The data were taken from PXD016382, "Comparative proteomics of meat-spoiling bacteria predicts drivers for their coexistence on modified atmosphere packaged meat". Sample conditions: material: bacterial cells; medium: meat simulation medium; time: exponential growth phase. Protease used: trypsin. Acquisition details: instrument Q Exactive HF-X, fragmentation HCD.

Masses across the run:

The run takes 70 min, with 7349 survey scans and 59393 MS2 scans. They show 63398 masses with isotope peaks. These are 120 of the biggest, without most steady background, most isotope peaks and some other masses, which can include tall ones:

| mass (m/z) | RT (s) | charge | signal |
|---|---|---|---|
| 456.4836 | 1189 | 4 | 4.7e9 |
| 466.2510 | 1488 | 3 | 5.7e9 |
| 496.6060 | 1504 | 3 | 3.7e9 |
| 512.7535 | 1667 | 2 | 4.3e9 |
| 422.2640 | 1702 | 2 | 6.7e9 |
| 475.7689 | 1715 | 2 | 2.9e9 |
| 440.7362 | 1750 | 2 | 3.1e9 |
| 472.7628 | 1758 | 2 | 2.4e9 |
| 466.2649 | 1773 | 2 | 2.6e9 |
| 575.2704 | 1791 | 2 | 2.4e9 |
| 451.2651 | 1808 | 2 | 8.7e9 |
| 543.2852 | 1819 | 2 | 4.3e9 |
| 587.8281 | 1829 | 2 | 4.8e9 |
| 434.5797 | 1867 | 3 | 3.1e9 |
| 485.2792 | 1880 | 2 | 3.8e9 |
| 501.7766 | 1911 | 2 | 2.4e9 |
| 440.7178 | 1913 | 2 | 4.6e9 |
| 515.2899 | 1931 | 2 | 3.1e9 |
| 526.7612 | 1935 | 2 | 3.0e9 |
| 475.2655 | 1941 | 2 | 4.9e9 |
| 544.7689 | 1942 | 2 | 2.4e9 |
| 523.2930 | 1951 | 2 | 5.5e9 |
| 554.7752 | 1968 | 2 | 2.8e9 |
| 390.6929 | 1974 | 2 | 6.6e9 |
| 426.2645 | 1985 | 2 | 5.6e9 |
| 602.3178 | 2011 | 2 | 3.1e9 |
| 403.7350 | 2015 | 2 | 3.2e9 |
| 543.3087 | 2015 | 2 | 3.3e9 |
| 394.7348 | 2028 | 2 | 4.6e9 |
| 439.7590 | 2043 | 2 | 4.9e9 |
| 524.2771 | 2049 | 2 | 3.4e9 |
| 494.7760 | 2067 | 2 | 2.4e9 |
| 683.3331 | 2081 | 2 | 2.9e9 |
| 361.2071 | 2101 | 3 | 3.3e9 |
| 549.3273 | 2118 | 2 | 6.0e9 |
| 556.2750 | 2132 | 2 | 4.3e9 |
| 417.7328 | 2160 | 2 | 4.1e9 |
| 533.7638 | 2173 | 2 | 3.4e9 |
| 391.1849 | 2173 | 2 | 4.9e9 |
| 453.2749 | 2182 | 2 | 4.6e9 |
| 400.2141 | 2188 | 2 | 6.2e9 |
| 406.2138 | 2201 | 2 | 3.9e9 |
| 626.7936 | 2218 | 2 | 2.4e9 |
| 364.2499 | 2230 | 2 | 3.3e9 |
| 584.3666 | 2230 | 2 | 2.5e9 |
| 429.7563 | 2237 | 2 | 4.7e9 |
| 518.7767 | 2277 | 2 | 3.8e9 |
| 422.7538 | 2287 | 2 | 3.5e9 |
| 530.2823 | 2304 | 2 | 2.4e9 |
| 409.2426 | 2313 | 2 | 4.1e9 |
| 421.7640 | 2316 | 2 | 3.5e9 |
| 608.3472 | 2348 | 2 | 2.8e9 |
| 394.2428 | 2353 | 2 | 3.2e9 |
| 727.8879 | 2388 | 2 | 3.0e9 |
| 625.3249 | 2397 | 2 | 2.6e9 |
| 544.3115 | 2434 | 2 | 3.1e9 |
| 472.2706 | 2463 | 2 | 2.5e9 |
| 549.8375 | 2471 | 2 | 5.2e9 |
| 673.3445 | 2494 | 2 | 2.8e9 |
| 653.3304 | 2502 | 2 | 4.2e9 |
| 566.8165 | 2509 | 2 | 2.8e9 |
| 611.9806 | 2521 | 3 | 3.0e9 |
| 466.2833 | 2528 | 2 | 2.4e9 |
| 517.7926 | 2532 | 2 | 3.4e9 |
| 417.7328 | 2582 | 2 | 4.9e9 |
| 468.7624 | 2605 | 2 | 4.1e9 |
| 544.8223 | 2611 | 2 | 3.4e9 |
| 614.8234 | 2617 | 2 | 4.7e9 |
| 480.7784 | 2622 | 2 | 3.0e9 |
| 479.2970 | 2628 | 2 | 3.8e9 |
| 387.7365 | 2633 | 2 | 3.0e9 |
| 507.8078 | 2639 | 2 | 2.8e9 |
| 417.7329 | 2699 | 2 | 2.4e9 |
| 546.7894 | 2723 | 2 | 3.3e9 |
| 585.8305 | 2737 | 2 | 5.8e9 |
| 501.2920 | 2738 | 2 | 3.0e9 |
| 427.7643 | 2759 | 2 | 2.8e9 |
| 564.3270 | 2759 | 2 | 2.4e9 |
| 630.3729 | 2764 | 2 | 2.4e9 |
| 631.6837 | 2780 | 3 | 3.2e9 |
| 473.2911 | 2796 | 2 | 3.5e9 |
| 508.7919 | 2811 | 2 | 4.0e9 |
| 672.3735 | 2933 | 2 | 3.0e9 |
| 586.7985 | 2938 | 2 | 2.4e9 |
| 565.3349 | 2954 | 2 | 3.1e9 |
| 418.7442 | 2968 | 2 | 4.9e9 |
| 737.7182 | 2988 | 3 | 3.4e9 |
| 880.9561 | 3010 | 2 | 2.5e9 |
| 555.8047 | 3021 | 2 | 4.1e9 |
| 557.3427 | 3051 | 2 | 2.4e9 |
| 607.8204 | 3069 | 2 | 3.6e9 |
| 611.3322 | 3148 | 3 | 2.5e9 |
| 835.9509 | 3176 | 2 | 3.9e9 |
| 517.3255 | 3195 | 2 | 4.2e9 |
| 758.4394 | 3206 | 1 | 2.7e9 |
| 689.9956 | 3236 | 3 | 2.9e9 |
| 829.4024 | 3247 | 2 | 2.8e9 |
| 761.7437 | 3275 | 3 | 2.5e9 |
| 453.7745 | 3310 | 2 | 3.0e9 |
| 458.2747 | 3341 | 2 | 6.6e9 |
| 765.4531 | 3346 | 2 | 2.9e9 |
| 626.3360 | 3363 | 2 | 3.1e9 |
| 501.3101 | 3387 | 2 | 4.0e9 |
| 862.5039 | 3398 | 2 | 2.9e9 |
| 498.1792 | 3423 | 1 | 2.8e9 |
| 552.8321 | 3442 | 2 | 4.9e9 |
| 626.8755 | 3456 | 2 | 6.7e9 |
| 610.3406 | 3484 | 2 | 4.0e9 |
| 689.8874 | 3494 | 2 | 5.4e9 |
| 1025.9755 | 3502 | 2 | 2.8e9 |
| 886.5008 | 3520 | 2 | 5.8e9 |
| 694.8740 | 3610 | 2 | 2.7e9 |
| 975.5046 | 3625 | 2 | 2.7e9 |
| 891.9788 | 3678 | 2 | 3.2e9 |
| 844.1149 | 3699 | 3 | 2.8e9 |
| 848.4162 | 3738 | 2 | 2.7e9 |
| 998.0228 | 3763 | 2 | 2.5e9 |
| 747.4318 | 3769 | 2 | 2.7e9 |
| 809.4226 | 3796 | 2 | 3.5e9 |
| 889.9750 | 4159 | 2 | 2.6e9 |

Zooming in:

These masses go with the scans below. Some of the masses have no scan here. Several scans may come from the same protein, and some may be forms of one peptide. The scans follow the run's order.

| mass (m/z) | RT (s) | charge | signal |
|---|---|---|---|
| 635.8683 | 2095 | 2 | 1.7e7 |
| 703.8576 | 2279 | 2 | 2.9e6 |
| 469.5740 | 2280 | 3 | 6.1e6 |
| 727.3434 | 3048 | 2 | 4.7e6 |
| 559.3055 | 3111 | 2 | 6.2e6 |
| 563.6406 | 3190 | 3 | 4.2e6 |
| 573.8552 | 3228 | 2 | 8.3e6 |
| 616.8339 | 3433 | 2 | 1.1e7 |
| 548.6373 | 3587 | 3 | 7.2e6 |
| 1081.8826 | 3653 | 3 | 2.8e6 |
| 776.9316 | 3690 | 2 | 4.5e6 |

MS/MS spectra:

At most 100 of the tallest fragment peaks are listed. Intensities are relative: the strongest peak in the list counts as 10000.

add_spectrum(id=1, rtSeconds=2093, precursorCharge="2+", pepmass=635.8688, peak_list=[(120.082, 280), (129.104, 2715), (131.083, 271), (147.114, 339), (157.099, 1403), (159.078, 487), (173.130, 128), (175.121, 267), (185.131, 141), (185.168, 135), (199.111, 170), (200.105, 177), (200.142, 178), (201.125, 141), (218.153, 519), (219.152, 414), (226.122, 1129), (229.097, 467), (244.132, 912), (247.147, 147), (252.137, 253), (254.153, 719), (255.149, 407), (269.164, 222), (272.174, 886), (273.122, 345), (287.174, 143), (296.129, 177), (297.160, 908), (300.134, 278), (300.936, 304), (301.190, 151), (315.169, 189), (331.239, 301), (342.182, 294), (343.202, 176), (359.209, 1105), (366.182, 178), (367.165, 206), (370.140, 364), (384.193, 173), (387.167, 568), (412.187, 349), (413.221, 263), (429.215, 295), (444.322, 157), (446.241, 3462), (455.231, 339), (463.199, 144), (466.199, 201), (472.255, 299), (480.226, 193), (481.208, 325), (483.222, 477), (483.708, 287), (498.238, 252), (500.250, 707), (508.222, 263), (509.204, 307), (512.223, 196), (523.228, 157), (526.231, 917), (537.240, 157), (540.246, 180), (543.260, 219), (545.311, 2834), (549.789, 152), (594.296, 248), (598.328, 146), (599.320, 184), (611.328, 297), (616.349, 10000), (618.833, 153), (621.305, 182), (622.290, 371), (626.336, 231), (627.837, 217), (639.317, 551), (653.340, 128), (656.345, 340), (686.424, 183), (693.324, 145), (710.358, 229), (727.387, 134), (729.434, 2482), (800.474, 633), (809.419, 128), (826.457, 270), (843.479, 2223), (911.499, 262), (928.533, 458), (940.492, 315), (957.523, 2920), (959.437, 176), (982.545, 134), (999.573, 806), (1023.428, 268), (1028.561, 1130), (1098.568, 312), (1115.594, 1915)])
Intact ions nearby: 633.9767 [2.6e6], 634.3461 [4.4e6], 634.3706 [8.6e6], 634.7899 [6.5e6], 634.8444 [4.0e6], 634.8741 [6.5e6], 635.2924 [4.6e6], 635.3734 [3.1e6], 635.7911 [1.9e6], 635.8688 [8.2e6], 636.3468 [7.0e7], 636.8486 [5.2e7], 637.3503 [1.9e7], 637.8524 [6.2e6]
Peak assignments: 147.114 y1 +K, 218.153 y2 +A, 331.239 y3 +I, 444.322 y4 +I, 686.424 y6 +NQ, 800.474 y7 +N, 928.533 y8 +Q, 999.573 y9 +A, 159.078 b2 +AS, 343.202 b4 +IA, 940.492 b9, 129.104 y1-H2O, 200.142 y2-H2O, 201.125 y2-NH3, 911.499 y8-NH3, 982.545 y9-NH3, 254.153 b3-H2O, 131.083 a2
Interpretation: ASIAQNNQIIAK
ID confidence: strong
Other possibilities: none close
Source protein: Ribosomal RNA large subunit methyltransferase H (rlmH, A0A9Q3SWX5)
Looks chimeric with: GVSANNIAVSSPR, 2+, precursor 636.35. Ions: 157.099 b2, 175.121 y1, 244.132 b3, 272.174 y2, 315.169 b4, 359.209 y3, 429.215 b5, 446.241 y4, 543.260 b6, 545.311 y5, 616.349 y6, 656.345 b7, 727.387 b8, 729.434 y7, 826.457 b9, 843.479 y8, 957.523 y9, 1028.561 y10, 1115.594 y11

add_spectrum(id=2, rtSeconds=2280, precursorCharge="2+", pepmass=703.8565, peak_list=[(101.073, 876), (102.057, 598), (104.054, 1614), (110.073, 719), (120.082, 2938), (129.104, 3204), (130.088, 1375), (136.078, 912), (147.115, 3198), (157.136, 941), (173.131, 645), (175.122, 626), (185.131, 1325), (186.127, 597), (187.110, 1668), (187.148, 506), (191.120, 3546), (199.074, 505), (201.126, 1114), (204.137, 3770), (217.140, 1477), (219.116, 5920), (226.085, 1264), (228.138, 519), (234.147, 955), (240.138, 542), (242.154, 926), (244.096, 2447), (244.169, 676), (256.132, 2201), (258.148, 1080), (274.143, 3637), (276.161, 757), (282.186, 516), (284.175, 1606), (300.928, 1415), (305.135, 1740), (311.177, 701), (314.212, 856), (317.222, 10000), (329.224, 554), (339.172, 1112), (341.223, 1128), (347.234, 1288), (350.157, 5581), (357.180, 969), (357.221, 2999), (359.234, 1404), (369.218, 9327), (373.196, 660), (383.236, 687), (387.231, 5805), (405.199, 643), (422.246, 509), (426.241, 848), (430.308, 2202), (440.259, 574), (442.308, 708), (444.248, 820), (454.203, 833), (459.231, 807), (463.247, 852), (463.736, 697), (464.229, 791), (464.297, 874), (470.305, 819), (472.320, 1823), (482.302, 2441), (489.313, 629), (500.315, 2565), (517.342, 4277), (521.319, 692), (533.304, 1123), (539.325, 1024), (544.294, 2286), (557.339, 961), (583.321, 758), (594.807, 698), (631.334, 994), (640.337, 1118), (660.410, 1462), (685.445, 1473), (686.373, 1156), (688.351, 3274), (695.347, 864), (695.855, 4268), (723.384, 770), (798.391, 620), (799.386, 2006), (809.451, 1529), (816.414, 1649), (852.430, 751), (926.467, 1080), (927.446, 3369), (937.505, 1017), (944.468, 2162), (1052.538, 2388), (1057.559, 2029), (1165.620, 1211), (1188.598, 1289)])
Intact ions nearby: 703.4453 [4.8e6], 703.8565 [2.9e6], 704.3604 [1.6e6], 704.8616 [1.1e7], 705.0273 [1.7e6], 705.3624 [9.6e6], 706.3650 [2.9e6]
Peak assignments: 147.115 y1 +K, 284.175 y2 +H, 544.294 y4 +PY, 631.334 y5 +S, 688.351 y6 +G, 816.414 y7 +Q, 944.468 y8 +Q, 1057.559 y9 +I, 1188.598 y10 +M, 594.807 y10^2, 219.116 b2 +AF, 350.157 b3 +M, 463.247 b4 +I, 129.104 y1-H2O, 130.088 y1-NH3, 798.391 y7-H2O, 799.386 y7-NH3, 926.467 y8-H2O, 927.446 y8-NH3, 463.736 y8-H2O^2, 464.229 y8-NH3^2, 191.120 a2, 695.347 precursor-NH3^2, 373.196 MIQ internal, 101.073 imm. Q, 104.054 imm. M, 110.073 imm. H, 120.082 imm. F, 136.078 imm. Y
Interpretation: AFMIQQGSPYHK
ID confidence: very strong
Other possibilities: none close
Source protein: Ribosomal RNA large subunit methyltransferase H (rlmH, A0A9Q3SWX5)

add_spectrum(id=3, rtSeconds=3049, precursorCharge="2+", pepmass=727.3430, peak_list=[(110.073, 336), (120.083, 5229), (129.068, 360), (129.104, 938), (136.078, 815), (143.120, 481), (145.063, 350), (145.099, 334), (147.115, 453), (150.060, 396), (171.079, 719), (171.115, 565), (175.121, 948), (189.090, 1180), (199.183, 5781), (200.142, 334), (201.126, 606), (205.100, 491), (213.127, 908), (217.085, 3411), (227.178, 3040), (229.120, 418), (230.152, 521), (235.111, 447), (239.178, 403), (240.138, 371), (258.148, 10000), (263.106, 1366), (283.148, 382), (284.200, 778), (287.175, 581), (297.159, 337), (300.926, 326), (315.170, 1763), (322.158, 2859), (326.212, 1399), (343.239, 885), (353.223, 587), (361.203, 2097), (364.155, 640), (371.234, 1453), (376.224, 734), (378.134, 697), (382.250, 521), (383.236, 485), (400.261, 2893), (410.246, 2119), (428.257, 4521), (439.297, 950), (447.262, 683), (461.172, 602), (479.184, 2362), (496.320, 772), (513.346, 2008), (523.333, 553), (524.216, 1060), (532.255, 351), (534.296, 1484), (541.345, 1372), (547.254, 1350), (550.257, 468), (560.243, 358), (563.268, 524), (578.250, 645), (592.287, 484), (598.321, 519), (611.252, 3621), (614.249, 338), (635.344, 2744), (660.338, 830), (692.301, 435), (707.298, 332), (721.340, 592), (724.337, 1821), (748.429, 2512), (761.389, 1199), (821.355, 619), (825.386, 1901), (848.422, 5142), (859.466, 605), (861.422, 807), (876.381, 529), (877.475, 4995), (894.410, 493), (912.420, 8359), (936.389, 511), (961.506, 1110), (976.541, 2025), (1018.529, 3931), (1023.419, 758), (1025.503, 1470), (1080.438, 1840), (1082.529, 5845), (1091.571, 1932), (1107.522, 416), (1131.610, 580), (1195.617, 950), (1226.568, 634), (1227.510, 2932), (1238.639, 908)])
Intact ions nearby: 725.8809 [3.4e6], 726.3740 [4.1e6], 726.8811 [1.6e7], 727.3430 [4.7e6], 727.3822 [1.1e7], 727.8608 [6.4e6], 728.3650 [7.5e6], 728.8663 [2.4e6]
Peak assignments: 175.121 y1 +R, 361.203 y2 +W, 563.268 y4 +SD, 692.301 y5 +E, 821.355 y6 +E, 936.389 y7 +D, 1023.419 y8 +S, 1080.438 y9 +G, 1227.510 y10 +F, 614.249 y10^2, 227.178 b2 +LI, 199.183 a2, 120.083 imm. F
Interpretation: LIFGSDEESDWR
ID confidence: very strong
Other possibilities: none close
Source protein: Dipeptidase PepV (pepV, A0A9Q3XTE6)
Looks chimeric with: TDFDVELTSAGTAK, 2+, precursor 727.86. Ions: 147.115 y1, 217.085 b2, 364.155 b3, 376.224 y4, 447.262 y5, 479.184 b4, 534.296 y6, 578.250 b5, 635.344 y7, 707.298 b6, 748.429 y8, 877.475 y9, 976.541 y10, 1091.571 y11, 1238.639 y12

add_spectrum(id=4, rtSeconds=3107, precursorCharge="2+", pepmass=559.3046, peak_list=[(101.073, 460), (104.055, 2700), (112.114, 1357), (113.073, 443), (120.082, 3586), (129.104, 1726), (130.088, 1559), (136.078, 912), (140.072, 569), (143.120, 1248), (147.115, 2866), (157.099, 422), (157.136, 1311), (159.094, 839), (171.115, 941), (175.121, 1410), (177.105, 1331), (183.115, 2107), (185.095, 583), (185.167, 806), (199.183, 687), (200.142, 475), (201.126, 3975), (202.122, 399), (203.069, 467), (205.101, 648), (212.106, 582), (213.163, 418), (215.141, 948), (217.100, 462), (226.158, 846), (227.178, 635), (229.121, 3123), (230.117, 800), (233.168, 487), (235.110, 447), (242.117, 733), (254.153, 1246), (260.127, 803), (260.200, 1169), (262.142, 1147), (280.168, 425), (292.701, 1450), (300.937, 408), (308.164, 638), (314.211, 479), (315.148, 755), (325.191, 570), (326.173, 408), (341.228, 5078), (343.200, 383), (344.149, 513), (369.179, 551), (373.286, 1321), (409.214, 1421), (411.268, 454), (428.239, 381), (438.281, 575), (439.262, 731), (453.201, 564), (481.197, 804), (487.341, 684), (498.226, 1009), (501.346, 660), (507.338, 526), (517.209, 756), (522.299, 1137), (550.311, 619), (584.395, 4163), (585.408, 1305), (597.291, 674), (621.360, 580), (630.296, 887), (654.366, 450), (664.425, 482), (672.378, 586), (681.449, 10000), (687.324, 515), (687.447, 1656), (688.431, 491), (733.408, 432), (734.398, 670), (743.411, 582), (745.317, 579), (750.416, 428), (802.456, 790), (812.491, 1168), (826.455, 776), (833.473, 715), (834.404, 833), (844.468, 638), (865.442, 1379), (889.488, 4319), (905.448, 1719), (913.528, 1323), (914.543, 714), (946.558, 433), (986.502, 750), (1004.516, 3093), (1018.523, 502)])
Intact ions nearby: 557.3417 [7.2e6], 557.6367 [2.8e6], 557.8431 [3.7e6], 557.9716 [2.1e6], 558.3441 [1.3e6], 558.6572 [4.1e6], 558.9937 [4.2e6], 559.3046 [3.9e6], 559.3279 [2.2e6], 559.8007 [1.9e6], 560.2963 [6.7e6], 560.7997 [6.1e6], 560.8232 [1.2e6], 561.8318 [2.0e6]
Peak assignments: 147.115 y1 +K, 260.200 y2 +L, 373.286 y3 +L, 501.346 y4 +Q, 802.456 y6 +DW, 889.488 y7 +S, 1004.516 y8 +D, 229.121 b2 +LD, 745.317 b6, 129.104 y1-H2O, 130.088 y1-NH3, 986.502 y8-H2O, 201.126 a2, 517.209 SDWQ internal, 101.073 imm. Q, 159.094 imm. W
Interpretation: LDSDWQLLK
ID confidence: very strong
Other possibilities: none close
Source protein: Dipeptidase PepV (pepV, A0A9Q3XTE6)
Looks chimeric with: QTLLFSATMPPAIKR, 3+, precursor 558.66. Ions: 175.121 y1, 230.117 b2, 343.200 b3, 487.341 y4, 584.395 y5, 681.449 y6, 812.491 y7

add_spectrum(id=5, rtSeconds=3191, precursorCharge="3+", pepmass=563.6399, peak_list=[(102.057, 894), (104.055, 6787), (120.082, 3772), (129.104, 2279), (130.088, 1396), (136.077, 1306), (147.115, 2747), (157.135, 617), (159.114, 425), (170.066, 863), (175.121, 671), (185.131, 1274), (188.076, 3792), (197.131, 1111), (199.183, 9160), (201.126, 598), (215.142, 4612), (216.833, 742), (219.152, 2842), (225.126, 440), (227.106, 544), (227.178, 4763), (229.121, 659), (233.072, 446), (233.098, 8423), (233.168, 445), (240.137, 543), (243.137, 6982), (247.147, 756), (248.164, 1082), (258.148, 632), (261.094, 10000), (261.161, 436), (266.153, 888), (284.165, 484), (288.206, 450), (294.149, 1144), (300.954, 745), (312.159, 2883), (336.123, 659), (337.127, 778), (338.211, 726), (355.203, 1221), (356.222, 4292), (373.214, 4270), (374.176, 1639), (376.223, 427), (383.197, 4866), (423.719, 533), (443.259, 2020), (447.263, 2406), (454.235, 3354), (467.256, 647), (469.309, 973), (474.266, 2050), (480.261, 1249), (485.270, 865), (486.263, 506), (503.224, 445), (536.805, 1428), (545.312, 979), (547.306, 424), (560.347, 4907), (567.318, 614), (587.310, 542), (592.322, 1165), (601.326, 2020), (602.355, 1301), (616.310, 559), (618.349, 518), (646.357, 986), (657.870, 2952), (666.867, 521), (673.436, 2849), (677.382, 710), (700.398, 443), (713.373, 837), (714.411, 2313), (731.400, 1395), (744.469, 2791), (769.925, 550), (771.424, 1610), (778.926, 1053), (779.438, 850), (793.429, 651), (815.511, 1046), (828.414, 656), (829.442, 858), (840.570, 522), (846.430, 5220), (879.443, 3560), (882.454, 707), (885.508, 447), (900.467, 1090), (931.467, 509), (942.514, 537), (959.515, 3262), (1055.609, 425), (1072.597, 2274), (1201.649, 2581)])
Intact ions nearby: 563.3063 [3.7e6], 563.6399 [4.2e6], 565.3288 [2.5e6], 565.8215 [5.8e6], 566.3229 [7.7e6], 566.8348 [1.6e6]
Peak assignments: 147.115 y1 +K, 373.214 y3 +PE, 474.266 y4 +T, 602.355 y5 +K, 731.400 y6 +E, 846.430 y7 +D, 423.719 y7^2, 959.515 y8 +I, 480.261 y8^2, 1072.597 y9 +L, 536.805 y9^2, 1201.649 y10 +E, 601.326 y10^2, 657.870 y11^2 +I, 714.411 y12^2 +I, 778.926 y13^2 +E, 261.094 b2 +ME, 374.176 b3 +I, 616.310 b5 +IE, 129.104 y1-H2O, 130.088 y1-NH3, 258.148 y2-H2O, 355.203 y3-H2O, 229.121 y4-NH3^2, 828.414 y7-H2O, 592.322 y10-H2O^2, 769.925 y13-H2O^2, 233.098 a2, 338.211 EII-H2O internal, 356.222 EII internal, 469.309 IIEL internal, 485.270 EIIE internal, 486.263 IDEK internal, 102.057 imm. E, 104.055 imm. M
Interpretation: MEIIELIDEKTPEK isolated at M+1
ID confidence: very strong
Other possibilities: none close
Source protein: Ribosomal RNA large subunit methyltransferase H (rlmH, A0A9Q3SWX5)

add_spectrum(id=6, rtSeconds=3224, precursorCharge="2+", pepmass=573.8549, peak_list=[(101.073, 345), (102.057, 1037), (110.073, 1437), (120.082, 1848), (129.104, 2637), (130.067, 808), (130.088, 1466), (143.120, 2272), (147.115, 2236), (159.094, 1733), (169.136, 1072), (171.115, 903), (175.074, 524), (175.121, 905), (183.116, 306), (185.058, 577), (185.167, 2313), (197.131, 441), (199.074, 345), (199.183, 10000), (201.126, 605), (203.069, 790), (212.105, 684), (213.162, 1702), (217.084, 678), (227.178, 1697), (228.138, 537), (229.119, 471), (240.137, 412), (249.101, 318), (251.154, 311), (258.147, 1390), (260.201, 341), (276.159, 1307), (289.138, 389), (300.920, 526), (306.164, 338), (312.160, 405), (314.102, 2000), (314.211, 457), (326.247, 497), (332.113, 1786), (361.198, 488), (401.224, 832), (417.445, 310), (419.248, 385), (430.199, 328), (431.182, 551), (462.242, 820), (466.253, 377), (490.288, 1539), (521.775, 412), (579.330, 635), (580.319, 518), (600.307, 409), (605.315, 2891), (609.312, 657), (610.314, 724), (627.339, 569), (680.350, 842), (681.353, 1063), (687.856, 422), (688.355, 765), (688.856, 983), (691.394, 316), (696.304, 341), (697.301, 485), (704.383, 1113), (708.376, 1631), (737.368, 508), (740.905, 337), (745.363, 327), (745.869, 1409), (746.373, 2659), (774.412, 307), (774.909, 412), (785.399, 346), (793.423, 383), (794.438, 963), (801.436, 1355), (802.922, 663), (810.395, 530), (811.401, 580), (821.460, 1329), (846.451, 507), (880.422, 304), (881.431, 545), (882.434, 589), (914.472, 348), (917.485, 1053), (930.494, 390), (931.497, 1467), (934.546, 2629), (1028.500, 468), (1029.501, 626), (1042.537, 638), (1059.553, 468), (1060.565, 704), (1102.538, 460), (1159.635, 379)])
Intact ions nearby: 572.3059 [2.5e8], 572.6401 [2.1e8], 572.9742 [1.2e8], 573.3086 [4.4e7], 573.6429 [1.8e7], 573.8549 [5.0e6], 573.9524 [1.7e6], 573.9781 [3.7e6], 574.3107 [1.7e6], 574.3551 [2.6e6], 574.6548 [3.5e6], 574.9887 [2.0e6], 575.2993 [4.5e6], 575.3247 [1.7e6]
Peak assignments: 175.121 y1 +R, 579.330 y4 +QIY, 708.376 y5 +E, 821.460 y6 +I, 934.546 y7 +L, 213.162 b2 +LV, 326.247 b3 +L, 185.167 a2, 101.073 imm. Q, 102.057 imm. E
Interpretation: LVLIEQIYR
ID confidence: strong
Other possibilities: none close
Source protein: Ribosomal RNA large subunit methyltransferase H (rlmH, A0A9Q3SWX5)
Looks chimeric with: LIDSEVQHLAFWEK, 3+, precursor 572.31. Ions: 147.115 y1, 227.178 b2, 276.159 y2, 462.242 y3, 609.312 y4, 680.350 y5, 930.494 y7

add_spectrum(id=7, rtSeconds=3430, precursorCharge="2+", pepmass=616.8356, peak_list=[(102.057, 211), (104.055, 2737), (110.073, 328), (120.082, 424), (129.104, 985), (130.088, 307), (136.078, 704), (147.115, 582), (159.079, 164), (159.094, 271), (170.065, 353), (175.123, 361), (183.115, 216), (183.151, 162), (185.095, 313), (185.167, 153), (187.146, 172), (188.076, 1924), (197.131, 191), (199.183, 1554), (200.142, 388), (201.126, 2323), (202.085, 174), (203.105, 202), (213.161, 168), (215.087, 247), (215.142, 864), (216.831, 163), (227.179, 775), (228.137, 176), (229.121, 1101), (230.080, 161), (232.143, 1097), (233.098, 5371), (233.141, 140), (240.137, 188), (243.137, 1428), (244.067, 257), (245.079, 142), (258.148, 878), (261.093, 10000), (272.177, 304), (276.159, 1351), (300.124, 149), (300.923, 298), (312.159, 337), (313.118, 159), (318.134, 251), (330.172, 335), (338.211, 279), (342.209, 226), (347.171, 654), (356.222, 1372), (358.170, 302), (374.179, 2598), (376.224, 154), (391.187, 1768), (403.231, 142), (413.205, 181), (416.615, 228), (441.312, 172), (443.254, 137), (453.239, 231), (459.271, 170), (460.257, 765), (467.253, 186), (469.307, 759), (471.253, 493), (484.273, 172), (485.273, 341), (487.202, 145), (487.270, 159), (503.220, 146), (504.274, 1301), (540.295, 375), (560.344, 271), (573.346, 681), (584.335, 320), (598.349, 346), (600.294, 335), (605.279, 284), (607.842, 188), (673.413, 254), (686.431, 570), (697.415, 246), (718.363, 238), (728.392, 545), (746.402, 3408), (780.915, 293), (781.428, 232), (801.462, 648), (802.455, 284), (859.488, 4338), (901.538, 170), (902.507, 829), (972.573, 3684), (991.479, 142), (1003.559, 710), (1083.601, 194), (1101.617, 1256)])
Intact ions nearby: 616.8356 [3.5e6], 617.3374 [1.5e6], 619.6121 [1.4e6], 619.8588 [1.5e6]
Peak assignments: 147.115 y1 +K, 276.159 y2 +E, 391.187 y3 +D, 504.274 y4 +I, 746.402 y6 +EL, 859.488 y7 +I, 972.573 y8 +I, 1101.617 y9 +E, 261.093 b2 +ME, 374.179 b3 +I, 129.104 y1-H2O, 130.088 y1-NH3, 258.148 y2-H2O, 728.392 y6-H2O, 1083.601 y9-H2O, 233.098 a2, 199.183 II-CO internal, 201.126 ID-CO internal, 215.142 EI-CO internal, 227.179 II internal, 229.121 ID internal, 243.137 EI internal, 245.079 DE internal, 338.211 EII-H2O internal, 342.209 LID internal, 356.222 EII internal, 469.307 IIEL internal, 471.253 ELID internal, 102.057 imm. E, 104.055 imm. M
Interpretation: MEIIELIDEK
ID confidence: very strong
Other possibilities: none close
Source protein: Ribosomal RNA large subunit methyltransferase H (rlmH, A0A9Q3SWX5)

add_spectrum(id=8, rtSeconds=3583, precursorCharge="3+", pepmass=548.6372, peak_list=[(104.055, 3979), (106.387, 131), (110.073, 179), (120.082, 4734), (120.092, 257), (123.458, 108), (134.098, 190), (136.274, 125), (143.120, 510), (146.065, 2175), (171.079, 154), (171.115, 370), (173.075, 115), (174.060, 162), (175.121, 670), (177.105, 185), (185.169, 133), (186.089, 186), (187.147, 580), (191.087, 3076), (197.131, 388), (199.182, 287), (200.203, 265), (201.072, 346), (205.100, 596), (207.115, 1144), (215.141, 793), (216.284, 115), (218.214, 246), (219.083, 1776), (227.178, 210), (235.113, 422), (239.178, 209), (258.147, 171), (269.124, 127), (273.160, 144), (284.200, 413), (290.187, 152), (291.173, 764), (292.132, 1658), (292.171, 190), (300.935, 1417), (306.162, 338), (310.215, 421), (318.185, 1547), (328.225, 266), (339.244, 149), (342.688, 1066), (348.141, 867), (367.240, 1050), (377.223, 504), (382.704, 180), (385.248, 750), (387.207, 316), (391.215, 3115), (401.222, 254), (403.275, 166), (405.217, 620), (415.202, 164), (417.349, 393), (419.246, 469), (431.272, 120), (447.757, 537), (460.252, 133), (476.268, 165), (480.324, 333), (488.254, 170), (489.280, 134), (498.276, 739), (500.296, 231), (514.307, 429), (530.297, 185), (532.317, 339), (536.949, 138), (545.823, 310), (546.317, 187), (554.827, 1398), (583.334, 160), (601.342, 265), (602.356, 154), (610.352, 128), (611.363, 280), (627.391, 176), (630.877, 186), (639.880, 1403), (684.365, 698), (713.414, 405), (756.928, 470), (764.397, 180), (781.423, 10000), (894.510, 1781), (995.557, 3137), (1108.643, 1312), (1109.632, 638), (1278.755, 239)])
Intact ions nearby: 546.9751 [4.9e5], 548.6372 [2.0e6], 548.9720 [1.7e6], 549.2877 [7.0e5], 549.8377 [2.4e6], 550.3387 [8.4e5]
Peak assignments: 175.121 y1 +R, 306.162 y2 +M, 419.246 y3 +L, 684.365 y5 +HQ, 342.688 y5^2, 781.423 y6 +P, 391.215 y6^2, 894.510 y7 +L, 447.757 y7^2, 995.557 y8 +T, 498.276 y8^2, 1108.643 y9 +L, 554.827 y9^2, 611.363 y10^2 +L, 1278.755 y11 +G, 639.880 y11^2, 713.414 y12^2 +F, 756.928 y13^2 +S, 219.083 b2 +MS, 764.397 y6-NH3, 382.704 y6-NH3^2, 489.280 y8-H2O^2, 545.823 y9-H2O^2, 546.317 y9-NH3^2, 602.356 y10-H2O^2, 630.877 y11-H2O^2, 201.072 b2-H2O, 348.141 b3-H2O, 191.087 a2, 143.120 GL-CO internal, 171.115 GL internal, 177.105 FG-CO internal, 187.147 LT-CO internal, 197.131 LT-H2O internal, 199.182 LL-CO internal, 205.100 FG internal, 207.115 SF-CO internal, 215.141 LT internal, 227.178 LL internal, 235.113 SF internal, 284.200 GLL internal, 292.132 SFG internal, 310.215 LLT-H2O internal, 318.185 FGL internal, 328.225 LLT internal, 385.248 GLLT internal, 405.217 SFGL internal, 431.272 FGLL internal, 476.268 LPHQ internal, 104.055 imm. M, 110.073 imm. H, 120.082 imm. F
Interpretation: MSFGLLTLPHQLMR
ID confidence: very strong
Other possibilities: none close
Source protein: Ribosomal RNA large subunit methyltransferase H (rlmH, A0A9Q3SWX5)

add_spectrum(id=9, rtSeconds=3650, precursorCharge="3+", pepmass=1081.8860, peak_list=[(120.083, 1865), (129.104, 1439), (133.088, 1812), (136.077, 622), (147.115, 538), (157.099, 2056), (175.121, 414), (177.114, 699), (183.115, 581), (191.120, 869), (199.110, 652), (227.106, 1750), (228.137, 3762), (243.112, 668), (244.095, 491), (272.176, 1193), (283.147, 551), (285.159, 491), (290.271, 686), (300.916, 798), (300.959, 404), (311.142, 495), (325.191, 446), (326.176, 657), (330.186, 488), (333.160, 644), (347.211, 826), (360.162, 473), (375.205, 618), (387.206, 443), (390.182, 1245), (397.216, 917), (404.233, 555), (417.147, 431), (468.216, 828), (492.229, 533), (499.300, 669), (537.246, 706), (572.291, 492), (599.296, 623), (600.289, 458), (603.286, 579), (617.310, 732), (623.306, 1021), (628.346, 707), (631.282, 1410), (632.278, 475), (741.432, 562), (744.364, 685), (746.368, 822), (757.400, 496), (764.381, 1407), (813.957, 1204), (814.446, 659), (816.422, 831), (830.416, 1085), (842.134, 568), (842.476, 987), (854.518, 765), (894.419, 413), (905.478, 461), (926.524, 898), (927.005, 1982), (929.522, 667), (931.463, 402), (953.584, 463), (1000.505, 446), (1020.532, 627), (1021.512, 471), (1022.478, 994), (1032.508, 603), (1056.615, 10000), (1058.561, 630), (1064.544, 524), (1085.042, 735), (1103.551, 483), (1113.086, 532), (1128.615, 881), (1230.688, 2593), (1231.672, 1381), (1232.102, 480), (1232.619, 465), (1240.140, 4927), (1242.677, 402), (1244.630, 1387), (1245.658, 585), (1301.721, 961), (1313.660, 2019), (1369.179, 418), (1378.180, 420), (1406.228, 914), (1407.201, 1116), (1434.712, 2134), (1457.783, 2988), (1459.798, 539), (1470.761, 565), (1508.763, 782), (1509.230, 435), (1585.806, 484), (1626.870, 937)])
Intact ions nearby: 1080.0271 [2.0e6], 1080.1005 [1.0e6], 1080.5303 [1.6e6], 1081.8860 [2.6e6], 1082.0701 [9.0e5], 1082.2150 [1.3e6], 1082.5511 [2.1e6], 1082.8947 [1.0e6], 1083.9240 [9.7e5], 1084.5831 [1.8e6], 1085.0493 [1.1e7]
Peak assignments: 175.121 y1 +R, 272.176 y2 +P, 499.300 y4 +NI, 628.346 y5 +E, 741.432 y6 +L, 854.518 y7 +L, 953.584 y8 +V, 1457.783 y12, 1585.806 y13 +Q, 905.478 y15^2 +SH, 1020.532 y17^2 +VM, 1085.042 y18^2 +E, 1240.140 y21^2 +PNV, 1313.660 y22^2 +F, 1406.228 y24^2 +GQ, 1434.712 y25^2 +G, 157.099 b2 +GV, 228.137 b3 +A, 375.205 b4 +F, 617.310 b7 +GGQ, 764.381 b8 +F, 1369.179 y23-NH3^2, 599.296 b7-H2O, 600.289 b7-NH3, 746.368 b8-H2O, 129.104 a2, 347.211 a4, 243.112 GGQ internal, 325.191 NIP internal, 333.160 GQF internal, 360.162 EVM internal, 390.182 FGGQ internal, 120.083 imm. F, 136.077 imm. Y
Interpretation: GVAFGGQFPNVEVMSHQPDEYVLLENIPR isolated at M+1
ID confidence: very strong
Other possibilities: none close
Source protein: Dipeptidase PepV (pepV, A0A9Q3XTE6)

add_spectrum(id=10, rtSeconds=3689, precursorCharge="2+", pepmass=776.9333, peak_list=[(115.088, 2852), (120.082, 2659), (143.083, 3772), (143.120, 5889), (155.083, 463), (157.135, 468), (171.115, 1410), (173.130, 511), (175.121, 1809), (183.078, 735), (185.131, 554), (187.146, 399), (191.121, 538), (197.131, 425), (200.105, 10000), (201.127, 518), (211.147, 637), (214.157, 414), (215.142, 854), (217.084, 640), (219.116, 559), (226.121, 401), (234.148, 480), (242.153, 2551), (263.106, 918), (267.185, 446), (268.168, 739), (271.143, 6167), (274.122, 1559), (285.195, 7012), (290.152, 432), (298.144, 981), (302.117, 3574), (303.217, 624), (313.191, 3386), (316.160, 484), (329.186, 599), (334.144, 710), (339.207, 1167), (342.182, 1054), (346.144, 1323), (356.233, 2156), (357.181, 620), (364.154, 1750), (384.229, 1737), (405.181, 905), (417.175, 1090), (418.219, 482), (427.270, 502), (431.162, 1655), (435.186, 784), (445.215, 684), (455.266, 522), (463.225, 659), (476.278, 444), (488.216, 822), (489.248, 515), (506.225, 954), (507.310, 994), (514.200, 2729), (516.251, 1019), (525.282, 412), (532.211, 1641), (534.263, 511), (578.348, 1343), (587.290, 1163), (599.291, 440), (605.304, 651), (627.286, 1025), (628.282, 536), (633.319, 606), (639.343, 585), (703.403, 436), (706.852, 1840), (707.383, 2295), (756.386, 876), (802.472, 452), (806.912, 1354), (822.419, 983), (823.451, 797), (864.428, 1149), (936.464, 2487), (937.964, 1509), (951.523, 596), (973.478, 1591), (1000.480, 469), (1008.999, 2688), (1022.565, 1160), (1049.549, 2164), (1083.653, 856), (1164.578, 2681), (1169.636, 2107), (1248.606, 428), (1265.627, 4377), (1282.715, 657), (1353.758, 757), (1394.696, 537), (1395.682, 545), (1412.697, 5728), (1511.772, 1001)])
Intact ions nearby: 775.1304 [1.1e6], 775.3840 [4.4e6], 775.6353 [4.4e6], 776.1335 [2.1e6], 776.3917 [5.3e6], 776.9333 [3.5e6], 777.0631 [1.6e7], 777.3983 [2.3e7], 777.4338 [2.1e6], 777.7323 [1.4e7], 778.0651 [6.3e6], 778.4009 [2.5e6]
Peak assignments: 234.148 y2 +SK, 476.278 y4 +EL, 639.343 y5 +Y, 951.523 y8 +QAL, 1022.565 y9 +A, 1169.636 y10 +F, 1282.715 y11 +I, 1353.758 y12 +A, 200.105 b2 +AQ, 271.143 b3 +A, 384.229 b4 +I, 183.078 b2-NH3, 356.233 a4, 313.191 QAI internal, 120.082 imm. F
Interpretation: AQAIFAQALYELSK
ID confidence: very strong
Other possibilities: none close
Source protein: Dipeptidase PepV (pepV, A0A9Q3XTE6)

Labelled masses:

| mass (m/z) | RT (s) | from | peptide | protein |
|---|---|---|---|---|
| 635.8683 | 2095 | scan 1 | ASIAQNNQIIAK | rlmH |
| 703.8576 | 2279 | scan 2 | AFMIQQGSPYHK | rlmH |
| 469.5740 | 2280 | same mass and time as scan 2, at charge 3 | AFMIQQGSPYHK | rlmH |
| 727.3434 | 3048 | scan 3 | LIFGSDEESDWR | pepV |
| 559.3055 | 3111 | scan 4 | LDSDWQLLK | pepV |
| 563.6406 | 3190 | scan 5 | MEIIELIDEKTPEK isolated at M+1 | rlmH |
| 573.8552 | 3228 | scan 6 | LVLIEQIYR | rlmH |
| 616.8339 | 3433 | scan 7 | MEIIELIDEK | rlmH |
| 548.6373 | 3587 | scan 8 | MSFGLLTLPHQLMR | rlmH |
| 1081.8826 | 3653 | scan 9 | GVAFGGQFPNVEVMSHQPDEYVLLENIPR isolated at M+1 | pepV |
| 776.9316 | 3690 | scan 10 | AQAIFAQALYELSK | pepV |

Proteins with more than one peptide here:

- Scans 1, 2, 5, 6, 7 and 8: 6 peptides of Ribosomal RNA large subunit methyltransferase H (rlmH, A0A9Q3SWX5). These scans cover residues 33-58 and 125-159 of its 159 residues.
- Scans 3, 4, 9 and 10: 4 peptides of Dipeptidase PepV (pepV, A0A9Q3XTE6). These scans cover residues 154-165, 209-217 and 439-481 of its 481 residues.